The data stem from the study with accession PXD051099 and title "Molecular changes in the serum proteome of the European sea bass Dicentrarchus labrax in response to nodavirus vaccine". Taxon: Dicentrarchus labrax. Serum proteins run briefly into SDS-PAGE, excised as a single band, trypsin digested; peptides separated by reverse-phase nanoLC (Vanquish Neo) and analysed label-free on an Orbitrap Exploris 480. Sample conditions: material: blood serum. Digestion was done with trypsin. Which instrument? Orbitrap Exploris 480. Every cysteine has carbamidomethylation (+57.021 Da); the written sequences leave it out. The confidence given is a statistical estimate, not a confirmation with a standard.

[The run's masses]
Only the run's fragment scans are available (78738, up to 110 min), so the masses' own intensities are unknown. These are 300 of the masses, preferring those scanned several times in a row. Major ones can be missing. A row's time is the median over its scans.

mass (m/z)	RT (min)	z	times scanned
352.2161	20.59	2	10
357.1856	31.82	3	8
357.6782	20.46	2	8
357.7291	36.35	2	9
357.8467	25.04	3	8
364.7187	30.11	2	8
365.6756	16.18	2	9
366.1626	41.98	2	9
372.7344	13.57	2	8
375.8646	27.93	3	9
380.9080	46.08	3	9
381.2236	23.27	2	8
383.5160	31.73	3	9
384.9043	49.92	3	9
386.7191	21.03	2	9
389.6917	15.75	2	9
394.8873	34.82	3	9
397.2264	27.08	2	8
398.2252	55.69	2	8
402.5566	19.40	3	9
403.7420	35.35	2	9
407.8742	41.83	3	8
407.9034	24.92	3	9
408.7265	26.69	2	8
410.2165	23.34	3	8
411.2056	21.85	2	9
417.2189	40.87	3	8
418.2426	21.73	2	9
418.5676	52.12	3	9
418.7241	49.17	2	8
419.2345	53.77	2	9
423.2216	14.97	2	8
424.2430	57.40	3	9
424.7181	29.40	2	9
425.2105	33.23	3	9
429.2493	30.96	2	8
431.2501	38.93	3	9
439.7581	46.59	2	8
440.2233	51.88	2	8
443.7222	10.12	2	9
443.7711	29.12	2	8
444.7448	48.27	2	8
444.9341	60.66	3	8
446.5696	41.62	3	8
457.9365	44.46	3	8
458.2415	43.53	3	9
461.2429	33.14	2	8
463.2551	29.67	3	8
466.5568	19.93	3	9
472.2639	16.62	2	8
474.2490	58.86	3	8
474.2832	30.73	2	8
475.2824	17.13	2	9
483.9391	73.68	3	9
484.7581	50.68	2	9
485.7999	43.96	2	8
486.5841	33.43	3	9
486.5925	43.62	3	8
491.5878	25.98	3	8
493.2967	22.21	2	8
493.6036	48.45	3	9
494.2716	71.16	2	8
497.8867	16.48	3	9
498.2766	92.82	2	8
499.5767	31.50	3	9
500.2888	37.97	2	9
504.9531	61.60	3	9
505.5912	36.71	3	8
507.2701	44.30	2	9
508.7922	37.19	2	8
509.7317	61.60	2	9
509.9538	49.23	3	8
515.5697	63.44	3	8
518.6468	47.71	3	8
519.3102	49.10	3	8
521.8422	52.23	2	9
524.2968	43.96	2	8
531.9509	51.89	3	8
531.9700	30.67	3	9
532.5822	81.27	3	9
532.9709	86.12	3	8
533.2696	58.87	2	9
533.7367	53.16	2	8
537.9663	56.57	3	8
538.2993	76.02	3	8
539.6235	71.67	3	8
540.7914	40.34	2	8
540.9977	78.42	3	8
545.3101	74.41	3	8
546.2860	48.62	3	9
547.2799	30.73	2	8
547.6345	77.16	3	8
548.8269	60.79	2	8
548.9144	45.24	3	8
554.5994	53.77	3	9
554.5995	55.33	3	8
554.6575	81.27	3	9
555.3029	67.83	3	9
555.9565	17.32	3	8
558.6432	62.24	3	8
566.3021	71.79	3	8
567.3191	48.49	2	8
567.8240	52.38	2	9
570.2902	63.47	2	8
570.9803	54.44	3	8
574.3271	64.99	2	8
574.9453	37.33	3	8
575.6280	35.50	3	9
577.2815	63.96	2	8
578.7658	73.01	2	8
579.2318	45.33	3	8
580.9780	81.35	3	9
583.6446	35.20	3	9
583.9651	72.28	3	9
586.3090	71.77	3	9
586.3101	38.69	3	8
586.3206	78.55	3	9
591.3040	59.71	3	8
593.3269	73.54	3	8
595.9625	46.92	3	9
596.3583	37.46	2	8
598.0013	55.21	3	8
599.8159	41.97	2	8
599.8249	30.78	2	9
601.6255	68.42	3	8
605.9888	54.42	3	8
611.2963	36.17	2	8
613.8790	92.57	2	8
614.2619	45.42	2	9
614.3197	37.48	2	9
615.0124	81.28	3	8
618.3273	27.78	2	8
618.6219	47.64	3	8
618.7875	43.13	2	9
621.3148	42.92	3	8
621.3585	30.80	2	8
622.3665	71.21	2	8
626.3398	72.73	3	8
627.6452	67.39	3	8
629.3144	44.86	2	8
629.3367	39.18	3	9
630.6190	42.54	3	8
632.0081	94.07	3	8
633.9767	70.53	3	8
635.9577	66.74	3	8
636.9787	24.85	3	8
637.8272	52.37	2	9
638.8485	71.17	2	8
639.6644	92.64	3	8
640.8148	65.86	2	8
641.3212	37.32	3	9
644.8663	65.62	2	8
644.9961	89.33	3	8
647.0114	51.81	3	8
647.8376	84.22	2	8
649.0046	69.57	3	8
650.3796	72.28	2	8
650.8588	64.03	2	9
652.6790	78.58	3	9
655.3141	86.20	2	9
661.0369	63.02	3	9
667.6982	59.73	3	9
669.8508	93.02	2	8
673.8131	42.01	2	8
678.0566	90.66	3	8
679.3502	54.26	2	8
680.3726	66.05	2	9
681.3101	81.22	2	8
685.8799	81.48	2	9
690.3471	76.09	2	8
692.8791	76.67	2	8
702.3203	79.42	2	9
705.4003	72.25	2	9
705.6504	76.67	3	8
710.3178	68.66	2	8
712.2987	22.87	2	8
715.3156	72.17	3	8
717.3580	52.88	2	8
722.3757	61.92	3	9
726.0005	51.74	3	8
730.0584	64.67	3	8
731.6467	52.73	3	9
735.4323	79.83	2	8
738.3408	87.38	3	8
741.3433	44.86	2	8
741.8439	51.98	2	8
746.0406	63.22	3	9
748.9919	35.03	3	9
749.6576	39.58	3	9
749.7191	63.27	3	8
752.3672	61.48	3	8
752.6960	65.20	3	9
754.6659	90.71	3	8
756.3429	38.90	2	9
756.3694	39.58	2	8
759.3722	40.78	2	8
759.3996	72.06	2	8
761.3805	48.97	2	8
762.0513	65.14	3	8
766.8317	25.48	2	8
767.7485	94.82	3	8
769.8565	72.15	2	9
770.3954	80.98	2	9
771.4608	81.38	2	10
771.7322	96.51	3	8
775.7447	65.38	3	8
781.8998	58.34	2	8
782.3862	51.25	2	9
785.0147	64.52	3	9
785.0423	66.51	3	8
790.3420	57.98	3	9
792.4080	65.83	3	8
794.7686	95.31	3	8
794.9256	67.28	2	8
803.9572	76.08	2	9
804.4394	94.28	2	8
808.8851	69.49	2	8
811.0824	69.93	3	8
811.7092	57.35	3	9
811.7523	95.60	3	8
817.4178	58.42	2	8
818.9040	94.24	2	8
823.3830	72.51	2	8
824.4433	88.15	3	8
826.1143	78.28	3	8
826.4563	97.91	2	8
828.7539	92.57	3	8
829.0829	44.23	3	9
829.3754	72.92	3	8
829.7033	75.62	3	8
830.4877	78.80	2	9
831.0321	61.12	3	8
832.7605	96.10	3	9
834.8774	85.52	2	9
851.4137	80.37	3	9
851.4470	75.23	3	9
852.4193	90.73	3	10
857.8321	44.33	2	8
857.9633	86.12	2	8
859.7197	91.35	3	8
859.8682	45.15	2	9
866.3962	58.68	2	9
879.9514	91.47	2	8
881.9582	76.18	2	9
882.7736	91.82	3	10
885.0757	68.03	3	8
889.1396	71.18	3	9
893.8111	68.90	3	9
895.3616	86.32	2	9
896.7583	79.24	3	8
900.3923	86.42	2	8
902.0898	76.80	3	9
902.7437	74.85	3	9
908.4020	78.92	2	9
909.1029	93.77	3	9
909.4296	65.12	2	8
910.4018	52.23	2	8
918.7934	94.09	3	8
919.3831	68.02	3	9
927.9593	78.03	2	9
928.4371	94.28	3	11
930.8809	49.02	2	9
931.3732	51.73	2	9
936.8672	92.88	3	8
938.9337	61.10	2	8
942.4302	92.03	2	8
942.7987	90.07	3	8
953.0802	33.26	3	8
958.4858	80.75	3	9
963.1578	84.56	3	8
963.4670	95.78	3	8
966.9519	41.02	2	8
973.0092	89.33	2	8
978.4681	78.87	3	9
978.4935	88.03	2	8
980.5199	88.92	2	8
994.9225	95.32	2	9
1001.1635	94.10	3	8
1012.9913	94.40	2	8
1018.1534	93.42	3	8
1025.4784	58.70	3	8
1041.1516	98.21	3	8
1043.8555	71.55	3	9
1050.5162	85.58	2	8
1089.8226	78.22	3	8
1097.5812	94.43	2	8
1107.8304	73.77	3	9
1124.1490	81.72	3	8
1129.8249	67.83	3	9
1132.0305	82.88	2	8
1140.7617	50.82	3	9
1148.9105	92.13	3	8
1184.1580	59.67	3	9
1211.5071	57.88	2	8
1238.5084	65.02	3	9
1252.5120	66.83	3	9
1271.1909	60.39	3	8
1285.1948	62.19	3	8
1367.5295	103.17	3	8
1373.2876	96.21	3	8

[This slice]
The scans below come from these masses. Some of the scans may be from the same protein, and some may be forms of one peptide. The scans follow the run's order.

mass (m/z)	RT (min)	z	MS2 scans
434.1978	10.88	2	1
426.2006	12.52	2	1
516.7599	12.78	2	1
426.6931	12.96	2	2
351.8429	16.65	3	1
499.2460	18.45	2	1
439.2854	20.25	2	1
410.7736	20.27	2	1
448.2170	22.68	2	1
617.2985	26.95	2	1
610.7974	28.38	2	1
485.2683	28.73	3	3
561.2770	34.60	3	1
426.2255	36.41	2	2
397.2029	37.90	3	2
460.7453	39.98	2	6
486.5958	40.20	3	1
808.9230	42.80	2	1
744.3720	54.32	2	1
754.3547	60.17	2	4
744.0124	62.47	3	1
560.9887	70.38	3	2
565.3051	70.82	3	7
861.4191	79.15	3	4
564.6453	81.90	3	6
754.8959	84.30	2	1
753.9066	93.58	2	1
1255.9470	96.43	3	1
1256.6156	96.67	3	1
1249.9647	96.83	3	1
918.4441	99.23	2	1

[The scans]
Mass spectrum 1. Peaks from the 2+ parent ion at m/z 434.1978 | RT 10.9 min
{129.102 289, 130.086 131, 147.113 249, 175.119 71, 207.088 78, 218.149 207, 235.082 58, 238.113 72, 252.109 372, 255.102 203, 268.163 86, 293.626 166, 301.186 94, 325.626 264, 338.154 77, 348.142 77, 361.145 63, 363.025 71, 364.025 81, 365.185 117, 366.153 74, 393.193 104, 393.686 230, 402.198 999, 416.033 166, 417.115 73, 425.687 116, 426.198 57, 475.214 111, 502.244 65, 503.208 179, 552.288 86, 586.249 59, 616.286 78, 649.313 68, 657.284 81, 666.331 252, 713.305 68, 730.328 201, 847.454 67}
Assigned peaks: 129.102 y1-H2O, 130.086 y1-NH3, 147.113 y1, 218.149 y2, 235.082 b2-NH3, 252.109 b2, 301.186 y3-CH4SO, 325.626 b5++, 338.154 a3, 348.142 b3-H2O, 361.145 b6++, 365.185 y3, 366.153 b3, 402.198 precursor-CH4SO++, 425.687 precursor-NH3++, 475.214 a4, 502.244 y4, 503.208 b4, 552.288 y5-CH4SO, 586.249 b5-CH4SO, 616.286 y5, 657.284 b6-CH4SO, 666.331 y6-CH4SO, 713.305 y6-NH3, 730.328 y6
Candidates, best first:
1. HNNHM(ox)AK (almost certain)
Protein: creatine kinase (ckma, A0A8C4GJ74)

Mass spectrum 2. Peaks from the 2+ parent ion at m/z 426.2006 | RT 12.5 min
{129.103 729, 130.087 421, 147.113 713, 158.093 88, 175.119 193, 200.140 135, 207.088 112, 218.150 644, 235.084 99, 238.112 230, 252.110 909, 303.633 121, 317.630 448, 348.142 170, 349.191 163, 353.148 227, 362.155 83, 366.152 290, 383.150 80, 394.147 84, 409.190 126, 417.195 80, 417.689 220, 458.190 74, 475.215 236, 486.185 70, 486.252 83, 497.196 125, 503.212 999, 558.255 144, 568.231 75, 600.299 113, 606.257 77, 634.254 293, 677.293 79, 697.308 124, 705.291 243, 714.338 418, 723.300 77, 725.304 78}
Against scan 1, the neutral mass is about 15.99 Da lighter. Recurring here: scan 1's b2, b3, b4, y1 and y2. Shifted by that mass, divided by the ion's charge: scan 1's b5++ to 317.630, b6++ to 353.148, y3 to 349.191, y4 to 486.252, y5 to 600.299.
Assigned peaks: 129.103 y1-H2O, 130.087 y1-NH3, 147.113 y1, 200.140 y2-H2O, 218.150 y2, 235.084 b2-NH3, 252.110 b2, 317.630 b5++, 348.142 b3-H2O, 349.191 y3, 353.148 b6++, 366.152 b3, 383.150 internal NHM, 417.195 precursor-H2O++, 417.689 precursor-NH3++, 475.215 a4, 486.185 b4-NH3, 486.252 y4, 497.196 internal NNHM, 503.212 b4, 600.299 y5, 606.257 a5, 634.254 b5, 677.293 a6, 697.308 y6-NH3, 705.291 b6, 714.338 y6
Candidates, best first:
1. HNNHMAK (almost certain)
Protein: creatine kinase (ckma, A0A8C4GJ74)

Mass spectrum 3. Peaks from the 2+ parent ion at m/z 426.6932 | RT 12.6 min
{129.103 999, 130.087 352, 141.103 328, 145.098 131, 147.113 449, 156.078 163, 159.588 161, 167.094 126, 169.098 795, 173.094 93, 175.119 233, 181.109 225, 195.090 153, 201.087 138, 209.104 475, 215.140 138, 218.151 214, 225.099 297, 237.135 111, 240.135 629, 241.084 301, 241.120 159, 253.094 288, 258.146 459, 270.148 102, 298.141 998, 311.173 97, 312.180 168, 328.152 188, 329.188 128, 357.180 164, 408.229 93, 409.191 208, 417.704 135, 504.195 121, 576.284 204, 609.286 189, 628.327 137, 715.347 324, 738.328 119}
Against scan 2, the neutral mass is about 0.99 Da heavier. Recurring here: scan 2's y1 and y2. Moved by the same mass: that scan's b2 to 253.094, b4 to 504.195.
Assigned peaks: 129.103 y1-H2O, 130.087 y1-NH3, 147.113 y1, 218.151 y2, 225.099 a2, 253.094 b2, 504.195 b4
Candidates, best first:
1. HN(deam)NHMAK (almost certain)
Protein: creatine kinase (ckma, A0A8C4GJ74)

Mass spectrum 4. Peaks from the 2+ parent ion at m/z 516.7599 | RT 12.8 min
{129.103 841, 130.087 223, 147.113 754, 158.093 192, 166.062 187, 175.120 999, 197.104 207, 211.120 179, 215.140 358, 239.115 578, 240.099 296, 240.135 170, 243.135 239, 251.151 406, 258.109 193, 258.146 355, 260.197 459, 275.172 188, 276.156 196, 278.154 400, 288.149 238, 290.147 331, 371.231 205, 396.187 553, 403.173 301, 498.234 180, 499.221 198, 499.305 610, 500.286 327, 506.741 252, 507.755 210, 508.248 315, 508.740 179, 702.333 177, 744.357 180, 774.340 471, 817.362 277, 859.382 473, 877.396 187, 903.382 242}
Assigned peaks: 129.103 y1-H2O, 130.087 y1-NH3, 147.113 y1, 197.104 a2, 507.755 precursor-H2O++, 508.248 precursor-NH3++
Candidates, best first:
1. HSGYKPTDK (less likely)
Protein: a variant or close relative of creatine kinase (ckma, A0A8C4GJ74), if the peptide is right

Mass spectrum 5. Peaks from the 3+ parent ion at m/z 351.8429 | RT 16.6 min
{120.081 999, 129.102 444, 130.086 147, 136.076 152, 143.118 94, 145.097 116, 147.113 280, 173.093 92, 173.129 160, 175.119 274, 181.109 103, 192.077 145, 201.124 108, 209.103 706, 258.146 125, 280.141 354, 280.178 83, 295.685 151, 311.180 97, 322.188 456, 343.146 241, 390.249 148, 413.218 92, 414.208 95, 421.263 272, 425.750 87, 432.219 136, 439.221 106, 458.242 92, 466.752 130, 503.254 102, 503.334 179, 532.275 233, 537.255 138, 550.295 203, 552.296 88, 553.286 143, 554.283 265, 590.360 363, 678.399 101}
Assigned peaks: 120.081 imm F, 175.119 y1, 322.188 y2, 413.218 y6++, 421.263 y3, 550.295 y4, 678.399 y5
Candidates, best first:
1. GGNM(ox)KEVFR (highly likely)
Protein: a variant or close relative of creatine kinase (ckma, A0A8C4GJ74)

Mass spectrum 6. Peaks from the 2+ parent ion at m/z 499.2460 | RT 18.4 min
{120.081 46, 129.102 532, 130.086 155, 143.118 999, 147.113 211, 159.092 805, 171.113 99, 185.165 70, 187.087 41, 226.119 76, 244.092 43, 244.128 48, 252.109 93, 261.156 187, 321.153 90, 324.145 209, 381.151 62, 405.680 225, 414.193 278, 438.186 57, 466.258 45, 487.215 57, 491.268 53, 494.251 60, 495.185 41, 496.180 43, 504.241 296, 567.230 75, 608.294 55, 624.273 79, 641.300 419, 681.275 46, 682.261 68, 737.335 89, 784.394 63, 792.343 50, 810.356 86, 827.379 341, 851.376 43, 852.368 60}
Assigned peaks: 129.102 y1-H2O, 130.086 y1-NH3, 143.118 a2, 147.113 y1, 159.092 imm W, 171.113 b2, 244.092 internal NE, 244.128 y2-NH3, 252.109 internal HN, 261.156 y2, 321.153 y5++, 324.145 internal WH, 381.151 internal HNE, 405.680 y6-NH3++, 414.193 y6++, 438.186 internal WHN, 466.258 a4, 487.215 y4-NH3, 494.251 b4, 504.241 y4, 567.230 internal WHNE, 608.294 b5, 624.273 y5-NH3, 641.300 y5, 737.335 b6, 810.356 y6-NH3, 827.379 y6, 851.376 b7
Candidates, best first:
1. GIWHNENK (almost certain)
Protein: a variant or close relative of creatine kinase (ckma, A0A8C4GJ74)

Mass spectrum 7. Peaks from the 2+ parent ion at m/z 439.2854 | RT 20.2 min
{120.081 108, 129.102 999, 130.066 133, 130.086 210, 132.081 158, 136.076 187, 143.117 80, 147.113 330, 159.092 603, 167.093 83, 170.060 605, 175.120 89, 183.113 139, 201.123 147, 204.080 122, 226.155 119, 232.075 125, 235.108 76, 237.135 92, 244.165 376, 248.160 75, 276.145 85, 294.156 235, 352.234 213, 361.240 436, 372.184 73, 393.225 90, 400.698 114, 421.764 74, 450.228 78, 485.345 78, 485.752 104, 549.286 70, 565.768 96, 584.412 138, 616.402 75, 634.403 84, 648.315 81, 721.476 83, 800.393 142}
Assigned peaks: 129.102 a2, 130.086 y1-NH3, 147.113 y1, 226.155 y2-H2O, 237.135 internal VH, 244.165 y2, 276.145 b3-H2O, 294.156 b3, 361.240 y6++, 393.225 b4, 485.345 y4, 584.412 y5, 634.403 b6, 721.476 y6
Candidates, best first:
1. GVHVKLPK (almost certain)
Protein: creatine kinase (ckma, A0A8C4GJ74)

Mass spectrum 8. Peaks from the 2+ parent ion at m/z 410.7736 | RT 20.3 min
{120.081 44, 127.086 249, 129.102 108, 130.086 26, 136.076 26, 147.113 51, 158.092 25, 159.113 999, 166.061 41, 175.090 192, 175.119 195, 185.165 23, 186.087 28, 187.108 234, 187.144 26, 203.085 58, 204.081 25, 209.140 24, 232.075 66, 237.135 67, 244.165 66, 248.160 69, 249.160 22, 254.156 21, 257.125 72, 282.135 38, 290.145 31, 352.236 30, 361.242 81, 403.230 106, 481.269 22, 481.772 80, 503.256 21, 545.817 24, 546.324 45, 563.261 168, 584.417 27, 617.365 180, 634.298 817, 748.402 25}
Assigned peaks: 129.102 y1-H2O, 130.086 y1-NH3, 147.113 y1, 209.140 a2, 237.135 b2, 244.165 y2, 361.242 y6++, 584.417 y5
Candidates, best first:
1. VHVKLPK (about even)
Protein: creatine kinase (ckma, A0A8C4GJ74), if the peptide is right

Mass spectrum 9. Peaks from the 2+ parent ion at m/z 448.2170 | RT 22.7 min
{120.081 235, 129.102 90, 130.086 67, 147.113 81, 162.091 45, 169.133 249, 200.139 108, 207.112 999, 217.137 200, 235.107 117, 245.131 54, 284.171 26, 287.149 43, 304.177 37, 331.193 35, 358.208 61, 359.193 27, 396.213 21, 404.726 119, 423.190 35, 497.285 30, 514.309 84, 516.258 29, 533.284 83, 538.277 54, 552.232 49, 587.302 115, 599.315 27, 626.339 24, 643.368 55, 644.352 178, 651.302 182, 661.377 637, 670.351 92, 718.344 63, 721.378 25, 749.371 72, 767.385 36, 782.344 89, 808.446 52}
Assigned peaks: 129.102 y1-H2O, 130.086 y1-NH3, 147.113 y1, 217.137 a2, 245.131 b2, 359.193 y3-CH4SO, 423.190 y3, 552.232 y4, 587.302 y5-CH4SO, 651.302 y5, 718.344 y6-CH4SO, 782.344 y6
Candidates, best first:
1. LMVEM(ox)EK (almost certain)
Protein: creatine kinase (ckma, A0A8C4GJ74)
Apparently also in the isolation window: SFFRPNK (2+), giving 235.107 b2, 358.208 y3, 514.309 y4, 538.277 b4, 661.377 y5, 749.371 b6, 808.446 y6

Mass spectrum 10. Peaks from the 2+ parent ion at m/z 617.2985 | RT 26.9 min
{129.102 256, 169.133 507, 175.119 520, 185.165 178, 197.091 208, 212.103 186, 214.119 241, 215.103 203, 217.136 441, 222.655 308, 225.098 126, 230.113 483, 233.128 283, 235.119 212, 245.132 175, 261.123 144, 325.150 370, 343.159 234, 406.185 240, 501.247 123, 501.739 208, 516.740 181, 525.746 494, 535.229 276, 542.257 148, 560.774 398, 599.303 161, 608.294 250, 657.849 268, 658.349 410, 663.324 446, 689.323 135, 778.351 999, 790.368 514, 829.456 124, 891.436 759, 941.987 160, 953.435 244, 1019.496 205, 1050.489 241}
Assigned peaks: 175.119 y1, 197.091 b2-H2O, 212.103 internal TQ-H2O, 215.103 b2, 230.113 internal TQ, 325.150 b3-H2O, 343.159 b3, 406.185 y3, 501.247 y8-H2O++, 501.739 y8-NH3++, 535.229 y4, 560.774 y9++, 608.294 precursor-H2O++, 663.324 y5, 778.351 y6, 891.436 y7, 1019.496 y8
Candidates, best first:
1. (ac)-ATQIDKEACR (almost certain)
Protein: Coactosin-like protein (cotl1, A0A8C4HEA3)
Apparently also in the isolation window: LAPYTQEAGER (2+), giving 689.323 y6, 790.368 y7, 953.435 y8, 1050.489 y9

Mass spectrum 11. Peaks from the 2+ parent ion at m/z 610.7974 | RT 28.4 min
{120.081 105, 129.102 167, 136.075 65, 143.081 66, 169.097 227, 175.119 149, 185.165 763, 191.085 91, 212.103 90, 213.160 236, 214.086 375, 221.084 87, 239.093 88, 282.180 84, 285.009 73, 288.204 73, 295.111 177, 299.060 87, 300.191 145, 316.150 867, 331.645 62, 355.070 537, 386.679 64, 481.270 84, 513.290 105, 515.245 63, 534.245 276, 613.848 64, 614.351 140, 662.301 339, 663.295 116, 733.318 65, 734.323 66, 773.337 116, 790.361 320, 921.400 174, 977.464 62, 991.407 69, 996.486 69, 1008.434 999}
Assigned peaks: 175.119 y1, 185.165 a2, 213.160 b2, 282.180 b3-H2O, 300.191 b3, 534.245 y5, 662.301 y6, 773.337 y7-NH3, 790.361 y7, 921.400 y8, 991.407 y9-NH3, 1008.434 y9
Candidates, best first:
1. VISMQQGGNMR (almost certain)
Protein: creatine kinase (ckma, A0A8C4GJ74)

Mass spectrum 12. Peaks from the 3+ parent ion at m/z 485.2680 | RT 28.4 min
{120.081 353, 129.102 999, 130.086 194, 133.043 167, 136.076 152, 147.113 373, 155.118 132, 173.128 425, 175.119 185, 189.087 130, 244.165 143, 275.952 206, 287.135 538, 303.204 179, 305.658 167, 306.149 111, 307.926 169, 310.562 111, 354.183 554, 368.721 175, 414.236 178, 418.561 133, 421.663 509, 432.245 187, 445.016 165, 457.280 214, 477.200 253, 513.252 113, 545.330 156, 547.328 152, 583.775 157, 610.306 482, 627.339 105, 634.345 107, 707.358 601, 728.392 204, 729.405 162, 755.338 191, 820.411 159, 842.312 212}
Assigned peaks: 120.081 imm F, 173.128 a2, 175.119 y1, 305.658 y5++, 354.183 y6++, 414.236 b8-NH3++, 418.561 y11+++, 513.252 y4, 610.306 y5, 627.339 y11++, 707.358 y6
Candidates, best first:
1. SIKGFTLPPHNSR (almost certain)
Protein: creatine kinase (ckma, A0A8C4GJ74)

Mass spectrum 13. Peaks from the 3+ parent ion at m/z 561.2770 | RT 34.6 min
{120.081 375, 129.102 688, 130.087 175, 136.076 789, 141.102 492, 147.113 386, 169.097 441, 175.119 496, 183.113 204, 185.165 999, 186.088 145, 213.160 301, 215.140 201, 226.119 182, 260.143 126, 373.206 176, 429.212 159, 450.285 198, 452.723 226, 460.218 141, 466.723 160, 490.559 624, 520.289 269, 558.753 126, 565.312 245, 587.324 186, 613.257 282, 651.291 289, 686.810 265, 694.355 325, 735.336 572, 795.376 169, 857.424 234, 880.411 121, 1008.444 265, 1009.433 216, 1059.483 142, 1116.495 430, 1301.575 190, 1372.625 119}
Assigned peaks: 120.081 imm F, 136.076 imm Y, 141.102 internal PA-CO, 169.097 internal PA, 175.119 y1, 185.165 a2, 186.088 internal GQ, 213.160 b2, 226.119 internal PAG, 429.212 y6++, 450.285 y3, 490.559 y13+++, 558.753 y9++, 565.312 y4, 651.291 y11++, 686.810 y12++, 694.355 y5, 735.336 y13++, 857.424 y6, 1059.483 y8, 1116.495 y9, 1301.575 y11, 1372.625 y12
Candidates, best first:
1. IVPAGQGSDYEDFKR (almost certain)
Protein: Coactosin-like protein (cotl1, A0A8C4HEA3)

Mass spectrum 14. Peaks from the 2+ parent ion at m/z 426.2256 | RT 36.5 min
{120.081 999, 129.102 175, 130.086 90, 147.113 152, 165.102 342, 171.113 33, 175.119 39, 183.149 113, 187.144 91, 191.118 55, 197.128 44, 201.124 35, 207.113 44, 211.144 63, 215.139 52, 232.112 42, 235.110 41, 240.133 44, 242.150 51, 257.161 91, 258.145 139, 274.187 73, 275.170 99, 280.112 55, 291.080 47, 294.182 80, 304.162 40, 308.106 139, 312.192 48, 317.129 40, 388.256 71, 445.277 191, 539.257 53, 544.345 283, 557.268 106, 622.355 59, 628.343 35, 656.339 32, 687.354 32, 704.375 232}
Assigned peaks: 120.081 imm F, 129.102 y1-H2O, 130.086 y1-NH3, 147.113 y1, 171.113 internal GL, 242.150 internal LQ, 257.161 y2-H2O, 258.145 y2-NH3, 275.170 y2, 280.112 a2, 308.106 b2, 317.129 internal CVG, 388.256 y3, 445.277 y4, 544.345 y5, 687.354 y6-NH3, 704.375 y6
Candidates, best first:
1. FCVGLQK (almost certain)
Protein: creatine kinase (ckma, A0A8C4GJ74)

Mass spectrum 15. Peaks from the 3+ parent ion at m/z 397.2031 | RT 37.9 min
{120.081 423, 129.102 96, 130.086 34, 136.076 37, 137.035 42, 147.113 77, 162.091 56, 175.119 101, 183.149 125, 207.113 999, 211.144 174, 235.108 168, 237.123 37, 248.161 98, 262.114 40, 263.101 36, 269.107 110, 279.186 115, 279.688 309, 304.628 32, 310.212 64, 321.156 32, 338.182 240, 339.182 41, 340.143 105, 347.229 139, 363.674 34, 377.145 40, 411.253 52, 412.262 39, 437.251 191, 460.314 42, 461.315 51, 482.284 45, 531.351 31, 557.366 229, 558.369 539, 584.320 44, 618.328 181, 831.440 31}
Assigned peaks: none
Candidates, best first: not identified

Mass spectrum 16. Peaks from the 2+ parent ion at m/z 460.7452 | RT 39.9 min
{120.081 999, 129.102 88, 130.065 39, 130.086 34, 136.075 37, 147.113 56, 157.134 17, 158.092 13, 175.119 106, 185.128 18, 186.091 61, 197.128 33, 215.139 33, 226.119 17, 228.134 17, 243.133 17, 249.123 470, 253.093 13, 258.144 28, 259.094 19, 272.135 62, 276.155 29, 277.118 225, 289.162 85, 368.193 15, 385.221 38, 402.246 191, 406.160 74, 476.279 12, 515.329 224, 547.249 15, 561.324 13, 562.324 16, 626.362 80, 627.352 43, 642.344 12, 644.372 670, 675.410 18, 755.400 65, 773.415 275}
Assigned peaks: 120.081 imm F, 158.092 y1-NH3, 175.119 y1, 215.139 internal EI-CO, 228.134 internal LN, 243.133 internal EI, 249.123 a2, 259.094 internal EE, 272.135 y2-NH3, 277.118 b2, 289.162 y2, 385.221 y3-NH3, 402.246 y3, 406.160 b3, 515.329 y4, 626.362 y5-H2O, 627.352 y5-NH3, 644.372 y5, 755.400 y6-H2O, 773.415 y6
Candidates, best first:
1. FEEILNR (almost certain)
Protein: a variant or close relative of creatine kinase (ckma, A0A8C4GJ74)

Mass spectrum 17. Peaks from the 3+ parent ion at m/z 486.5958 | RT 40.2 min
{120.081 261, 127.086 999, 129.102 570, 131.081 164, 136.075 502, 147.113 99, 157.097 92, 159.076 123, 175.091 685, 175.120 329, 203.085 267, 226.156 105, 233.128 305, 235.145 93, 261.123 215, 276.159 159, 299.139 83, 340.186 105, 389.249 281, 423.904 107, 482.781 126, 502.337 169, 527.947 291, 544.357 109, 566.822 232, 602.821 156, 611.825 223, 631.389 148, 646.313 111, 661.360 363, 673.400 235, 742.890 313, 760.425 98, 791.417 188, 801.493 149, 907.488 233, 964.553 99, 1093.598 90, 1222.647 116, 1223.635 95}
Assigned peaks: 120.081 imm F, 175.120 y1, 389.249 y3, 423.904 y10+++, 502.337 y4, 566.822 y9++, 631.389 y5, 760.425 y6, 907.488 y7
Candidates, best first:
1. STHPKFEEILTR (almost certain)
Protein: creatine kinase (ckma, A0A8C4GJ74)

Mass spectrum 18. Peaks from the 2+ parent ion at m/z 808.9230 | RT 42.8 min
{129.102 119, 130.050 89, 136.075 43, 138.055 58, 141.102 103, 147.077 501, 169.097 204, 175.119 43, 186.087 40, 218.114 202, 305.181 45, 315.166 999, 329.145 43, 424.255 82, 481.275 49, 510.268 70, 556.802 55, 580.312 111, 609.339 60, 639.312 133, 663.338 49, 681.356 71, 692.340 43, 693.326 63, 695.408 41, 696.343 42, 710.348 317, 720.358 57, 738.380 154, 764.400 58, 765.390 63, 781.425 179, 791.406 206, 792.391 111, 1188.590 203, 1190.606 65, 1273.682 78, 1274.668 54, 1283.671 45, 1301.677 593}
Assigned peaks: 129.102 y1-H2O, 1188.590 y11
Candidates, best first:
1. LEKGESIDGMIPAQK picked at isotope +1 (about even)
2. PAQRGGRQYGVTGGGR (less likely)
Different peptides fit this precursor.
Protein: a variant or close relative of creatine kinase (ckma, A0A8C4GJ74), if the peptide is right

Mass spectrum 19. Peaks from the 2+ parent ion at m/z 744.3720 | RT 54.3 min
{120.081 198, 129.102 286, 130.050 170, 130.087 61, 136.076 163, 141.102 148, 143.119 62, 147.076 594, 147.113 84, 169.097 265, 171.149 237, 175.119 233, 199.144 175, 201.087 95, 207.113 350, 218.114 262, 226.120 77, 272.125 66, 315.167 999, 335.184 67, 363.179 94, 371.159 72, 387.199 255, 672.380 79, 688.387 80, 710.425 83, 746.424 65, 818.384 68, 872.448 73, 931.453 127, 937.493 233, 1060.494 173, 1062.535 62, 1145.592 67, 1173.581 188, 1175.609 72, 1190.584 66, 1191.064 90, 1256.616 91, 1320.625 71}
Assigned peaks: 130.050 y1-NH3, 141.102 internal PA-CO, 147.076 y1, 169.097 internal PA, 201.087 y2-NH3, 218.114 y2, 315.167 y3, 931.453 y9, 1060.494 b10, 1145.592 a11, 1173.581 b11
Candidates, best first:
1. LEKGESIDGMIPAQ (highly likely)
Protein: a variant or close relative of creatine kinase (ckma, A0A8C4GJ74)

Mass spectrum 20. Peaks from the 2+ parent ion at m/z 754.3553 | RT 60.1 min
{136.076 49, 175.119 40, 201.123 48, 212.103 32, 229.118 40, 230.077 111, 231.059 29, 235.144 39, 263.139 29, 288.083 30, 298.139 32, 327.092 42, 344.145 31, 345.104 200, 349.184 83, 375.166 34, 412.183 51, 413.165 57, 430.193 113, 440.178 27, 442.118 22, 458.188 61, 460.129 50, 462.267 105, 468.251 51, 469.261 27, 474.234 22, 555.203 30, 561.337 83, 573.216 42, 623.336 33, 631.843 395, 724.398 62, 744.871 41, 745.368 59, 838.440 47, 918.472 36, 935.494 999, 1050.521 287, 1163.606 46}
Assigned peaks: 136.076 imm Y, 175.119 y1, 201.123 internal LS, 212.103 internal PN, 229.118 internal DL, 230.077 b3, 231.059 internal DD, 235.144 internal YV-CO, 263.139 internal YV, 288.083 internal GDD, 327.092 b4-H2O, 344.145 internal DDL, 345.104 b4, 349.184 y3, 375.166 internal PNY, 430.193 a5, 440.178 b5-H2O, 458.188 b5, 462.267 y4, 468.251 y8++, 474.234 internal PNYV, 555.203 b6-H2O, 561.337 y5, 573.216 b6, 724.398 y6, 838.440 y7, 918.472 y8-NH3, 935.494 y8, 1050.521 y9, 1163.606 y10
Candidates, best first:
1. GGDDLDPNYVLSSR (almost certain)
Protein: creatine kinase (ckma, A0A8C4GJ74)

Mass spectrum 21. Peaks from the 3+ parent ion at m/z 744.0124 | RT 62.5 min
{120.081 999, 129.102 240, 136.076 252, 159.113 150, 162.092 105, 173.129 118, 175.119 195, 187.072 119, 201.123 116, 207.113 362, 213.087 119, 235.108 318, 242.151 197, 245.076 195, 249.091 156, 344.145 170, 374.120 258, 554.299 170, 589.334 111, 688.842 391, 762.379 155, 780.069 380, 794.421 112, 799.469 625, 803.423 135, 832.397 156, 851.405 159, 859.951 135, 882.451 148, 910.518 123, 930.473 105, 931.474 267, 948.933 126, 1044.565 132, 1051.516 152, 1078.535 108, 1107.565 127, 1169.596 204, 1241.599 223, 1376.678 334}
Assigned peaks: 120.081 imm F, 129.102 y1-H2O, 201.123 y2-NH3, 207.113 a2, 235.108 b2, 344.145 internal VDE, 374.120 internal DEE, 688.842 y12++, 762.379 y13++, 851.405 y7, 948.933 y16++, 1051.516 y9, 1376.678 y12
Candidates, best first:
1. FSVDEEFPDLSLHNNHMAK (highly likely)
Protein: a variant or close relative of creatine kinase (ckma, A0A8C4GJ74)

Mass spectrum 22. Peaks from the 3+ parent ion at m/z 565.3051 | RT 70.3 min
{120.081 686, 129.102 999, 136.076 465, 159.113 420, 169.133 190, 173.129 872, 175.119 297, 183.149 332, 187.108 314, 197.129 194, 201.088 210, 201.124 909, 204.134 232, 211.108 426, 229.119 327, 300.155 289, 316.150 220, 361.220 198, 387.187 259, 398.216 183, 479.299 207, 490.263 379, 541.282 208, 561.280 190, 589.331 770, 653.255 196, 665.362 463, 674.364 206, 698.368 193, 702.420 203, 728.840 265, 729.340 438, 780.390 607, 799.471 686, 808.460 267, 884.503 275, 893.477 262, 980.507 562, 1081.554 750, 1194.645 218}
Assigned peaks: 120.081 imm F, 129.102 y1-H2O, 173.129 a2, 187.108 y2-NH3, 201.088 internal EA, 201.124 b2, 204.134 y2, 211.108 internal VE-H2O, 229.119 internal VE, 300.155 internal VEA, 316.150 internal SVE, 387.187 internal SVEA, 479.299 y4, 541.282 y10++, 665.362 y6, 780.390 y7, 893.477 y8, 980.507 y9, 1081.554 y10, 1194.645 y11
Candidates, best first:
1. LSVEALTSLDGEFKGK (almost certain)
Protein: creatine kinase (ckma, A0A8C4GJ74)

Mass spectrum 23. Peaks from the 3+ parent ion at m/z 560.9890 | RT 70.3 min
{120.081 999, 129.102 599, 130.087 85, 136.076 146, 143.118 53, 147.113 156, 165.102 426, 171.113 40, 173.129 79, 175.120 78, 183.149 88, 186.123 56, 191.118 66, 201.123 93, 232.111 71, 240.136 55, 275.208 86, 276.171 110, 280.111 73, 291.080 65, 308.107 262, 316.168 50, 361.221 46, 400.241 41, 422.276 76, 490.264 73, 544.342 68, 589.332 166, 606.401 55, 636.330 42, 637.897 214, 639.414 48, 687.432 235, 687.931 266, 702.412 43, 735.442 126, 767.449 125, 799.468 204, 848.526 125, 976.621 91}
Assigned peaks: 120.081 imm F, 129.102 y1-H2O, 130.087 y1-NH3, 143.118 internal GL-CO, 147.113 y1, 171.113 internal GL, 275.208 y2, 276.171 internal FK, 280.111 a2, 308.107 b2, 422.276 y3, 606.401 y5, 637.897 y11++, 687.432 y12++, 687.931 y12++ iso1, 735.442 y6, 767.449 y13++, 848.526 y7, 976.621 y8
Candidates, best first:
1. FCVGLQKIEAIFKK (almost certain)
Protein: creatine kinase (ckma, A0A8C4GJ74)

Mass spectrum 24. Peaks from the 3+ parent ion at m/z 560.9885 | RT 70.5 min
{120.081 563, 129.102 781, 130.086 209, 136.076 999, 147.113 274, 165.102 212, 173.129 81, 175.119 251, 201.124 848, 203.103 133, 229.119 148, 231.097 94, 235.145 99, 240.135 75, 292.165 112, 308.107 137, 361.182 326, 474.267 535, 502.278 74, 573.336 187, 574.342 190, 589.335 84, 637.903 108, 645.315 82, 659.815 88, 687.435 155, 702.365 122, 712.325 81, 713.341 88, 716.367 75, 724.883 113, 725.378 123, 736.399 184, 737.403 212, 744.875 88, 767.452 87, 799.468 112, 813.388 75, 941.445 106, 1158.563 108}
The same precursor as scan 23 and at about the same time. Shared peaks include that scan's b2, y1, y11++, y12++ and y13++.
Assigned peaks: 120.081 imm F, 129.102 y1-H2O, 130.086 y1-NH3, 147.113 y1, 308.107 b2, 637.903 y11++, 687.435 y12++, 767.452 y13++
Candidates, best first:
1. FCVGLQKIEAIFKK (highly likely)
Protein: creatine kinase (ckma, A0A8C4GJ74)

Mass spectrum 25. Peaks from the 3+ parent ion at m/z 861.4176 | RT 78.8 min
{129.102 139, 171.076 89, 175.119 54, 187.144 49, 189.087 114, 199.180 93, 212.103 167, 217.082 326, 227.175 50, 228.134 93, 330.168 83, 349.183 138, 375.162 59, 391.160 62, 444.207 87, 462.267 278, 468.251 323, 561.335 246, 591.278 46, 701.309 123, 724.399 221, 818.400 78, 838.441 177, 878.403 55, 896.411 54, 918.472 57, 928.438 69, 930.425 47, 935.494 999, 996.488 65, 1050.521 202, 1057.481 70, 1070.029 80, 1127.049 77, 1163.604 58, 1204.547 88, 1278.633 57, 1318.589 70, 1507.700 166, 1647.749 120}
Against scan 20, this peptide measures about 1074.53 Da heavier. Shared peaks include scan 20's y4, y5, y6, y7, y8, y8++, y9 and y10. Moved by the same mass: scan 20's b6 to 1647.749 (b15 here).
Assigned peaks: 175.119 y1, 189.087 a2, 212.103 internal PN, 217.082 b2, 228.134 internal LN, 330.168 b3, 349.183 y3, 391.160 internal NFE, 444.207 b4, 462.267 y4, 468.251 y8++, 561.335 y5, 591.278 b5, 724.399 y6, 818.400 y15++, 838.441 y7, 918.472 y8-NH3, 930.425 b8-NH3, 935.494 y8, 996.488 y18++, 1050.521 y9, 1070.029 y19++, 1127.049 y20++, 1163.604 y10, 1278.633 y11, 1507.700 y14, 1647.749 b15
Candidates, best first:
1. TDLNFENLKGGDDLDPNYVLSSR (almost certain)
Protein: creatine kinase (ckma, A0A8C4GJ74)

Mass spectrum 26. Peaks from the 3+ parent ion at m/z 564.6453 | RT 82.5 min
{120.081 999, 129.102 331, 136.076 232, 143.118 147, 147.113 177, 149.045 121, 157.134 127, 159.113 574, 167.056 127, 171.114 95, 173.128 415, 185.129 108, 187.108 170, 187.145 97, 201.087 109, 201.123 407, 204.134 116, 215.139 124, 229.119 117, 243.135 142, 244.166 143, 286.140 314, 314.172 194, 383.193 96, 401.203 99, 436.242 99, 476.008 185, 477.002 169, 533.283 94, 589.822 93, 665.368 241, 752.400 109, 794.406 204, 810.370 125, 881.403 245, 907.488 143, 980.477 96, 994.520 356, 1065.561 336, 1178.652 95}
Assigned peaks: 120.081 imm F, 129.102 y1-H2O, 147.113 y1, 157.134 internal AL-CO, 173.128 a2, 185.129 internal AL, 187.108 y2-NH3, 201.087 internal EA, 201.123 b2, 204.134 y2, 215.139 internal IE-CO, 243.135 internal IE, 314.172 internal IEA, 401.203 internal SIEA, 533.283 y10++, 589.822 y11++, 665.368 y6, 794.406 y7, 907.488 y8, 994.520 y9, 1065.561 y10, 1178.652 y11
Candidates, best first:
1. LSIEALASLEGEFKGK (almost certain)
Protein: a variant or close relative of creatine kinase (ckma, A0A8C4GJ74)

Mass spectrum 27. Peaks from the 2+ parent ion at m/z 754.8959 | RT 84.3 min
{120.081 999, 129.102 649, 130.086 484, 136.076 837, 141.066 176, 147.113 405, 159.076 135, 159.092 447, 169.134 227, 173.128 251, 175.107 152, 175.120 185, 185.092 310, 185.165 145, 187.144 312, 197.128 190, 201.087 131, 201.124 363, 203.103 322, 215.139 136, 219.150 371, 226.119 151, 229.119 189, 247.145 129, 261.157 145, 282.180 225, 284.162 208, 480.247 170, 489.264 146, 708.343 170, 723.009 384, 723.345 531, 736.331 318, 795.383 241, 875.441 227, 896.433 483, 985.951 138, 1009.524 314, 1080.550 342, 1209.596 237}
Compared with scan 22, the neutral mass is about 185.12 Da lighter. The peaks in common include scan 22's b2. Shifted by that mass: that scan's y6 to 480.247 (y4 here), y9 to 795.383 (y7 here), y10 to 896.433 (y8 here), y11 to 1009.524 (y9 here).
Assigned peaks: 120.081 imm F, 129.102 y1-H2O, 130.086 y1-NH3, 147.113 y1, 173.128 a2, 201.124 b2, 282.180 b3-H2O, 480.247 y4, 708.343 y6, 795.383 y7, 896.433 y8, 1009.524 y9, 1080.550 y10, 1209.596 y11
Candidates, best first:
1. LSVEALTSLDGEFK (almost certain)
Protein: creatine kinase (ckma, A0A8C4GJ74)

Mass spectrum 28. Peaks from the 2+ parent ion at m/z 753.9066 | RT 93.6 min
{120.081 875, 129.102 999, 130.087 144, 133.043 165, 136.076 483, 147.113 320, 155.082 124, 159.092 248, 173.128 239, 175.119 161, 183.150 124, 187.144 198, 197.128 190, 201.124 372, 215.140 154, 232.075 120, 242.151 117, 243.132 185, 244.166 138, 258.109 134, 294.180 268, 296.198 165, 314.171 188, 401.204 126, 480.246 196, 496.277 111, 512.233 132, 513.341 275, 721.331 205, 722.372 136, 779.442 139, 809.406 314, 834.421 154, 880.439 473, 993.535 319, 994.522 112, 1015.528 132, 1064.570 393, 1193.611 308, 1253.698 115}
Compared with scan 26, this peptide measures about 185.12 Da lighter. Shared peaks include that scan's b2 and y1. Moved by the same mass: that scan's y6 to 480.246 (y4 here), y8 to 722.372 (y6 here), y9 to 809.406 (y7 here), y10 to 880.439 (y8 here), y11 to 993.535 (y9 here).
Assigned peaks: 120.081 imm F, 129.102 y1-H2O, 130.087 y1-NH3, 147.113 y1, 173.128 a2, 201.124 b2, 215.140 internal IE-CO, 243.132 internal IE, 294.180 y2, 296.198 b3-H2O, 314.171 internal IEA, 401.204 internal SIEA, 480.246 y4, 496.277 b5-H2O, 722.372 y6, 809.406 y7, 880.439 y8, 993.535 y9, 1064.570 y10, 1193.611 y11
Candidates, best first:
1. LSIEALASLEGEFK (almost certain)
Protein: a variant or close relative of creatine kinase (ckma, A0A8C4GJ74)

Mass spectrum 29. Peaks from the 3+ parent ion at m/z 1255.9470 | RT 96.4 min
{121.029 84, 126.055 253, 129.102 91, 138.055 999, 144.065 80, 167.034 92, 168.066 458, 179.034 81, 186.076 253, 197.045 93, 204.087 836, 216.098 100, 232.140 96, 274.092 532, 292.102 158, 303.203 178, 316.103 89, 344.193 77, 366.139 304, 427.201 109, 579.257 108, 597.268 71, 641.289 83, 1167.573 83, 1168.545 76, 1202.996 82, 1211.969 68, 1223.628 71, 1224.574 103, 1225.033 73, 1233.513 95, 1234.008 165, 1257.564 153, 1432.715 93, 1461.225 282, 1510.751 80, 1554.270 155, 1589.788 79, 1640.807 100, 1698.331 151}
Assigned peaks: 129.102 y1-H2O, 216.098 b3, 303.203 y3, 641.289 b8-H2O, 1223.628 y23++, 1432.715 y27++, 1461.225 y28++, 1510.751 y29++, 1554.270 y30++, 1589.788 y31++
Candidates, best first:
1. GTGGVDTASVGGVFDISNADRLGSSEVDQVQMVVDGVK (about even)
Protein: a variant or close relative of creatine kinase (ckma, A0A8C4GJ74), if the peptide is right

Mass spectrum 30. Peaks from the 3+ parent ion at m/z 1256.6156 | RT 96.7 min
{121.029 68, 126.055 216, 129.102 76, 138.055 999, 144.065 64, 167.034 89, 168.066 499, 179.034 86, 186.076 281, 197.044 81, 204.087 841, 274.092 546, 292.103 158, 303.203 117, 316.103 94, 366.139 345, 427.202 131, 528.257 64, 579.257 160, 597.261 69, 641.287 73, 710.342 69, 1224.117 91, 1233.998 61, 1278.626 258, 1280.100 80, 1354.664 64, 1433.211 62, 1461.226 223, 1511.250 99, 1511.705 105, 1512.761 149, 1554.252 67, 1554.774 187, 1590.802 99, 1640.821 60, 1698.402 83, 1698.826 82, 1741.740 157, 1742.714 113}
Assigned peaks: 129.102 y1-H2O, 303.203 y3, 641.287 b8-H2O, 1354.664 y25++, 1461.226 y28++, 1554.252 y30++
Candidates, best first:
1. GTGGVDTASVGGVFDISNADRLGSSEVDQVQMVVDGVK picked at isotope +2 (about even)
Protein: a variant or close relative of creatine kinase (ckma, A0A8C4GJ74), if the peptide is right

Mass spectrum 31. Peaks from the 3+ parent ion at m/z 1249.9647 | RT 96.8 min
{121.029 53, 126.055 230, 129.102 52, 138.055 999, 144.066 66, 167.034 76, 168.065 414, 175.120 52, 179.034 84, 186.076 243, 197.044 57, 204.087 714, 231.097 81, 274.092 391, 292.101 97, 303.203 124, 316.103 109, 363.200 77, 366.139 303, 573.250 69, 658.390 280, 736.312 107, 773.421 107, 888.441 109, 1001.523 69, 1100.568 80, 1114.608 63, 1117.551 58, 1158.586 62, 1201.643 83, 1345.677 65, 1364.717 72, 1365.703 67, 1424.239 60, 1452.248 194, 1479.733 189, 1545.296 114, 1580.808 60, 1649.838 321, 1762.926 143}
Assigned peaks: 129.102 y1-H2O, 303.203 y3, 1117.551 b24++, 1345.677 y25++, 1452.248 y28++, 1545.296 y30++, 1580.808 y31++
Candidates, best first:
1. GTGGVDTASVGGVFDISNADRLGSSEVDQVQLVVDGVK (about even)
Protein: creatine kinase (ckma, A0A8C4GJ74), if the peptide is right

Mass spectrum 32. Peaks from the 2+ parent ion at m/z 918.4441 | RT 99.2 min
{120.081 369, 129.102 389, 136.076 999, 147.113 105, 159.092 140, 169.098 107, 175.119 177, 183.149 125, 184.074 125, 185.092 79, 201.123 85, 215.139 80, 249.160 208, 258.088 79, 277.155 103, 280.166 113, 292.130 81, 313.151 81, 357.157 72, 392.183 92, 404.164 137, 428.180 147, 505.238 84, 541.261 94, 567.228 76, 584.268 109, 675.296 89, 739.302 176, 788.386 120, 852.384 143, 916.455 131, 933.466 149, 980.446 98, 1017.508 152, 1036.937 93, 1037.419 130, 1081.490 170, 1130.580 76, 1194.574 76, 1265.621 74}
Assigned peaks: none
Candidates, best first: no peptide assigned

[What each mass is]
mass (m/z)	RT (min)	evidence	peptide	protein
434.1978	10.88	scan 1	HNNHM(ox)AK	ckma
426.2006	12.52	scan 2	HNNHMAK	ckma
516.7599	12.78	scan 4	HSGYKPTDK (only a guess)	a variant or close relative of ckma, if the peptide is right
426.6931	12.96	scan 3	HN(deam)NHMAK	ckma
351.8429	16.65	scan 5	GGNM(ox)KEVFR	a variant or close relative of ckma
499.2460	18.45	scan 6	GIWHNENK	a variant or close relative of ckma
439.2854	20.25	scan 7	GVHVKLPK	ckma
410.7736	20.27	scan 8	VHVKLPK (only a guess)	ckma, if the peptide is right
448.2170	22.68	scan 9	LMVEM(ox)EK	ckma
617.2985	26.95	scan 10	(ac)-ATQIDKEACR	cotl1
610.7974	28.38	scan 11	VISMQQGGNMR	ckma
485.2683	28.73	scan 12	SIKGFTLPPHNSR	ckma
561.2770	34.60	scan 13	IVPAGQGSDYEDFKR	cotl1
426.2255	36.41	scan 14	FCVGLQK	ckma
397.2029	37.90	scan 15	unknown	-
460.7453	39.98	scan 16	FEEILNR	a variant or close relative of ckma
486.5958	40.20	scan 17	STHPKFEEILTR	ckma
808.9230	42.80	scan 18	LEKGESIDGMIPAQK picked at isotope +1 (uncertain)	a variant or close relative of ckma, if the peptide is right
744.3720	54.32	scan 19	LEKGESIDGMIPAQ	a variant or close relative of ckma
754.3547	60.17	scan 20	GGDDLDPNYVLSSR	ckma
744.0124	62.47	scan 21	FSVDEEFPDLSLHNNHMAK	a variant or close relative of ckma
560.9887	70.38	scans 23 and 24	FCVGLQKIEAIFKK	ckma
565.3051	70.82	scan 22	LSVEALTSLDGEFKGK	ckma
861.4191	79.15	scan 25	TDLNFENLKGGDDLDPNYVLSSR	ckma
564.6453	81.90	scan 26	LSIEALASLEGEFKGK	a variant or close relative of ckma
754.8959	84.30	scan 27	LSVEALTSLDGEFK	ckma
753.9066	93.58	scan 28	LSIEALASLEGEFK	a variant or close relative of ckma
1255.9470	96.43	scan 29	GTGGVDTASVGGVFDISNADRLGSSEVDQVQMVVDGVK (uncertain)	a variant or close relative of ckma, if the peptide is right
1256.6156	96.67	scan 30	GTGGVDTASVGGVFDISNADRLGSSEVDQVQMVVDGVK picked at isotope +2 (uncertain)	a variant or close relative of ckma, if the peptide is right
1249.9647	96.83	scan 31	GTGGVDTASVGGVFDISNADRLGSSEVDQVQLVVDGVK (uncertain)	ckma, if the peptide is right
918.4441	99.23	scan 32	unknown	-

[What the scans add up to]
- Scans 1, 2, 3, 5, 6, 7, 9, 11, 12, 14, 16, 17, 19, 20, 21, 22, 23, 24, 25, 26, 27 and 28: 19 peptides of creatine kinase (ckma, A0A8C4GJ74) or of its close relatives. Scans 4, 8, 18, 29, 30 and 31 may belong here too.
- Scans 10 and 13: 2 peptides of Coactosin-like protein (cotl1, A0A8C4HEA3). These scans cover residues 2-11 and 36-50 of its 142 residues.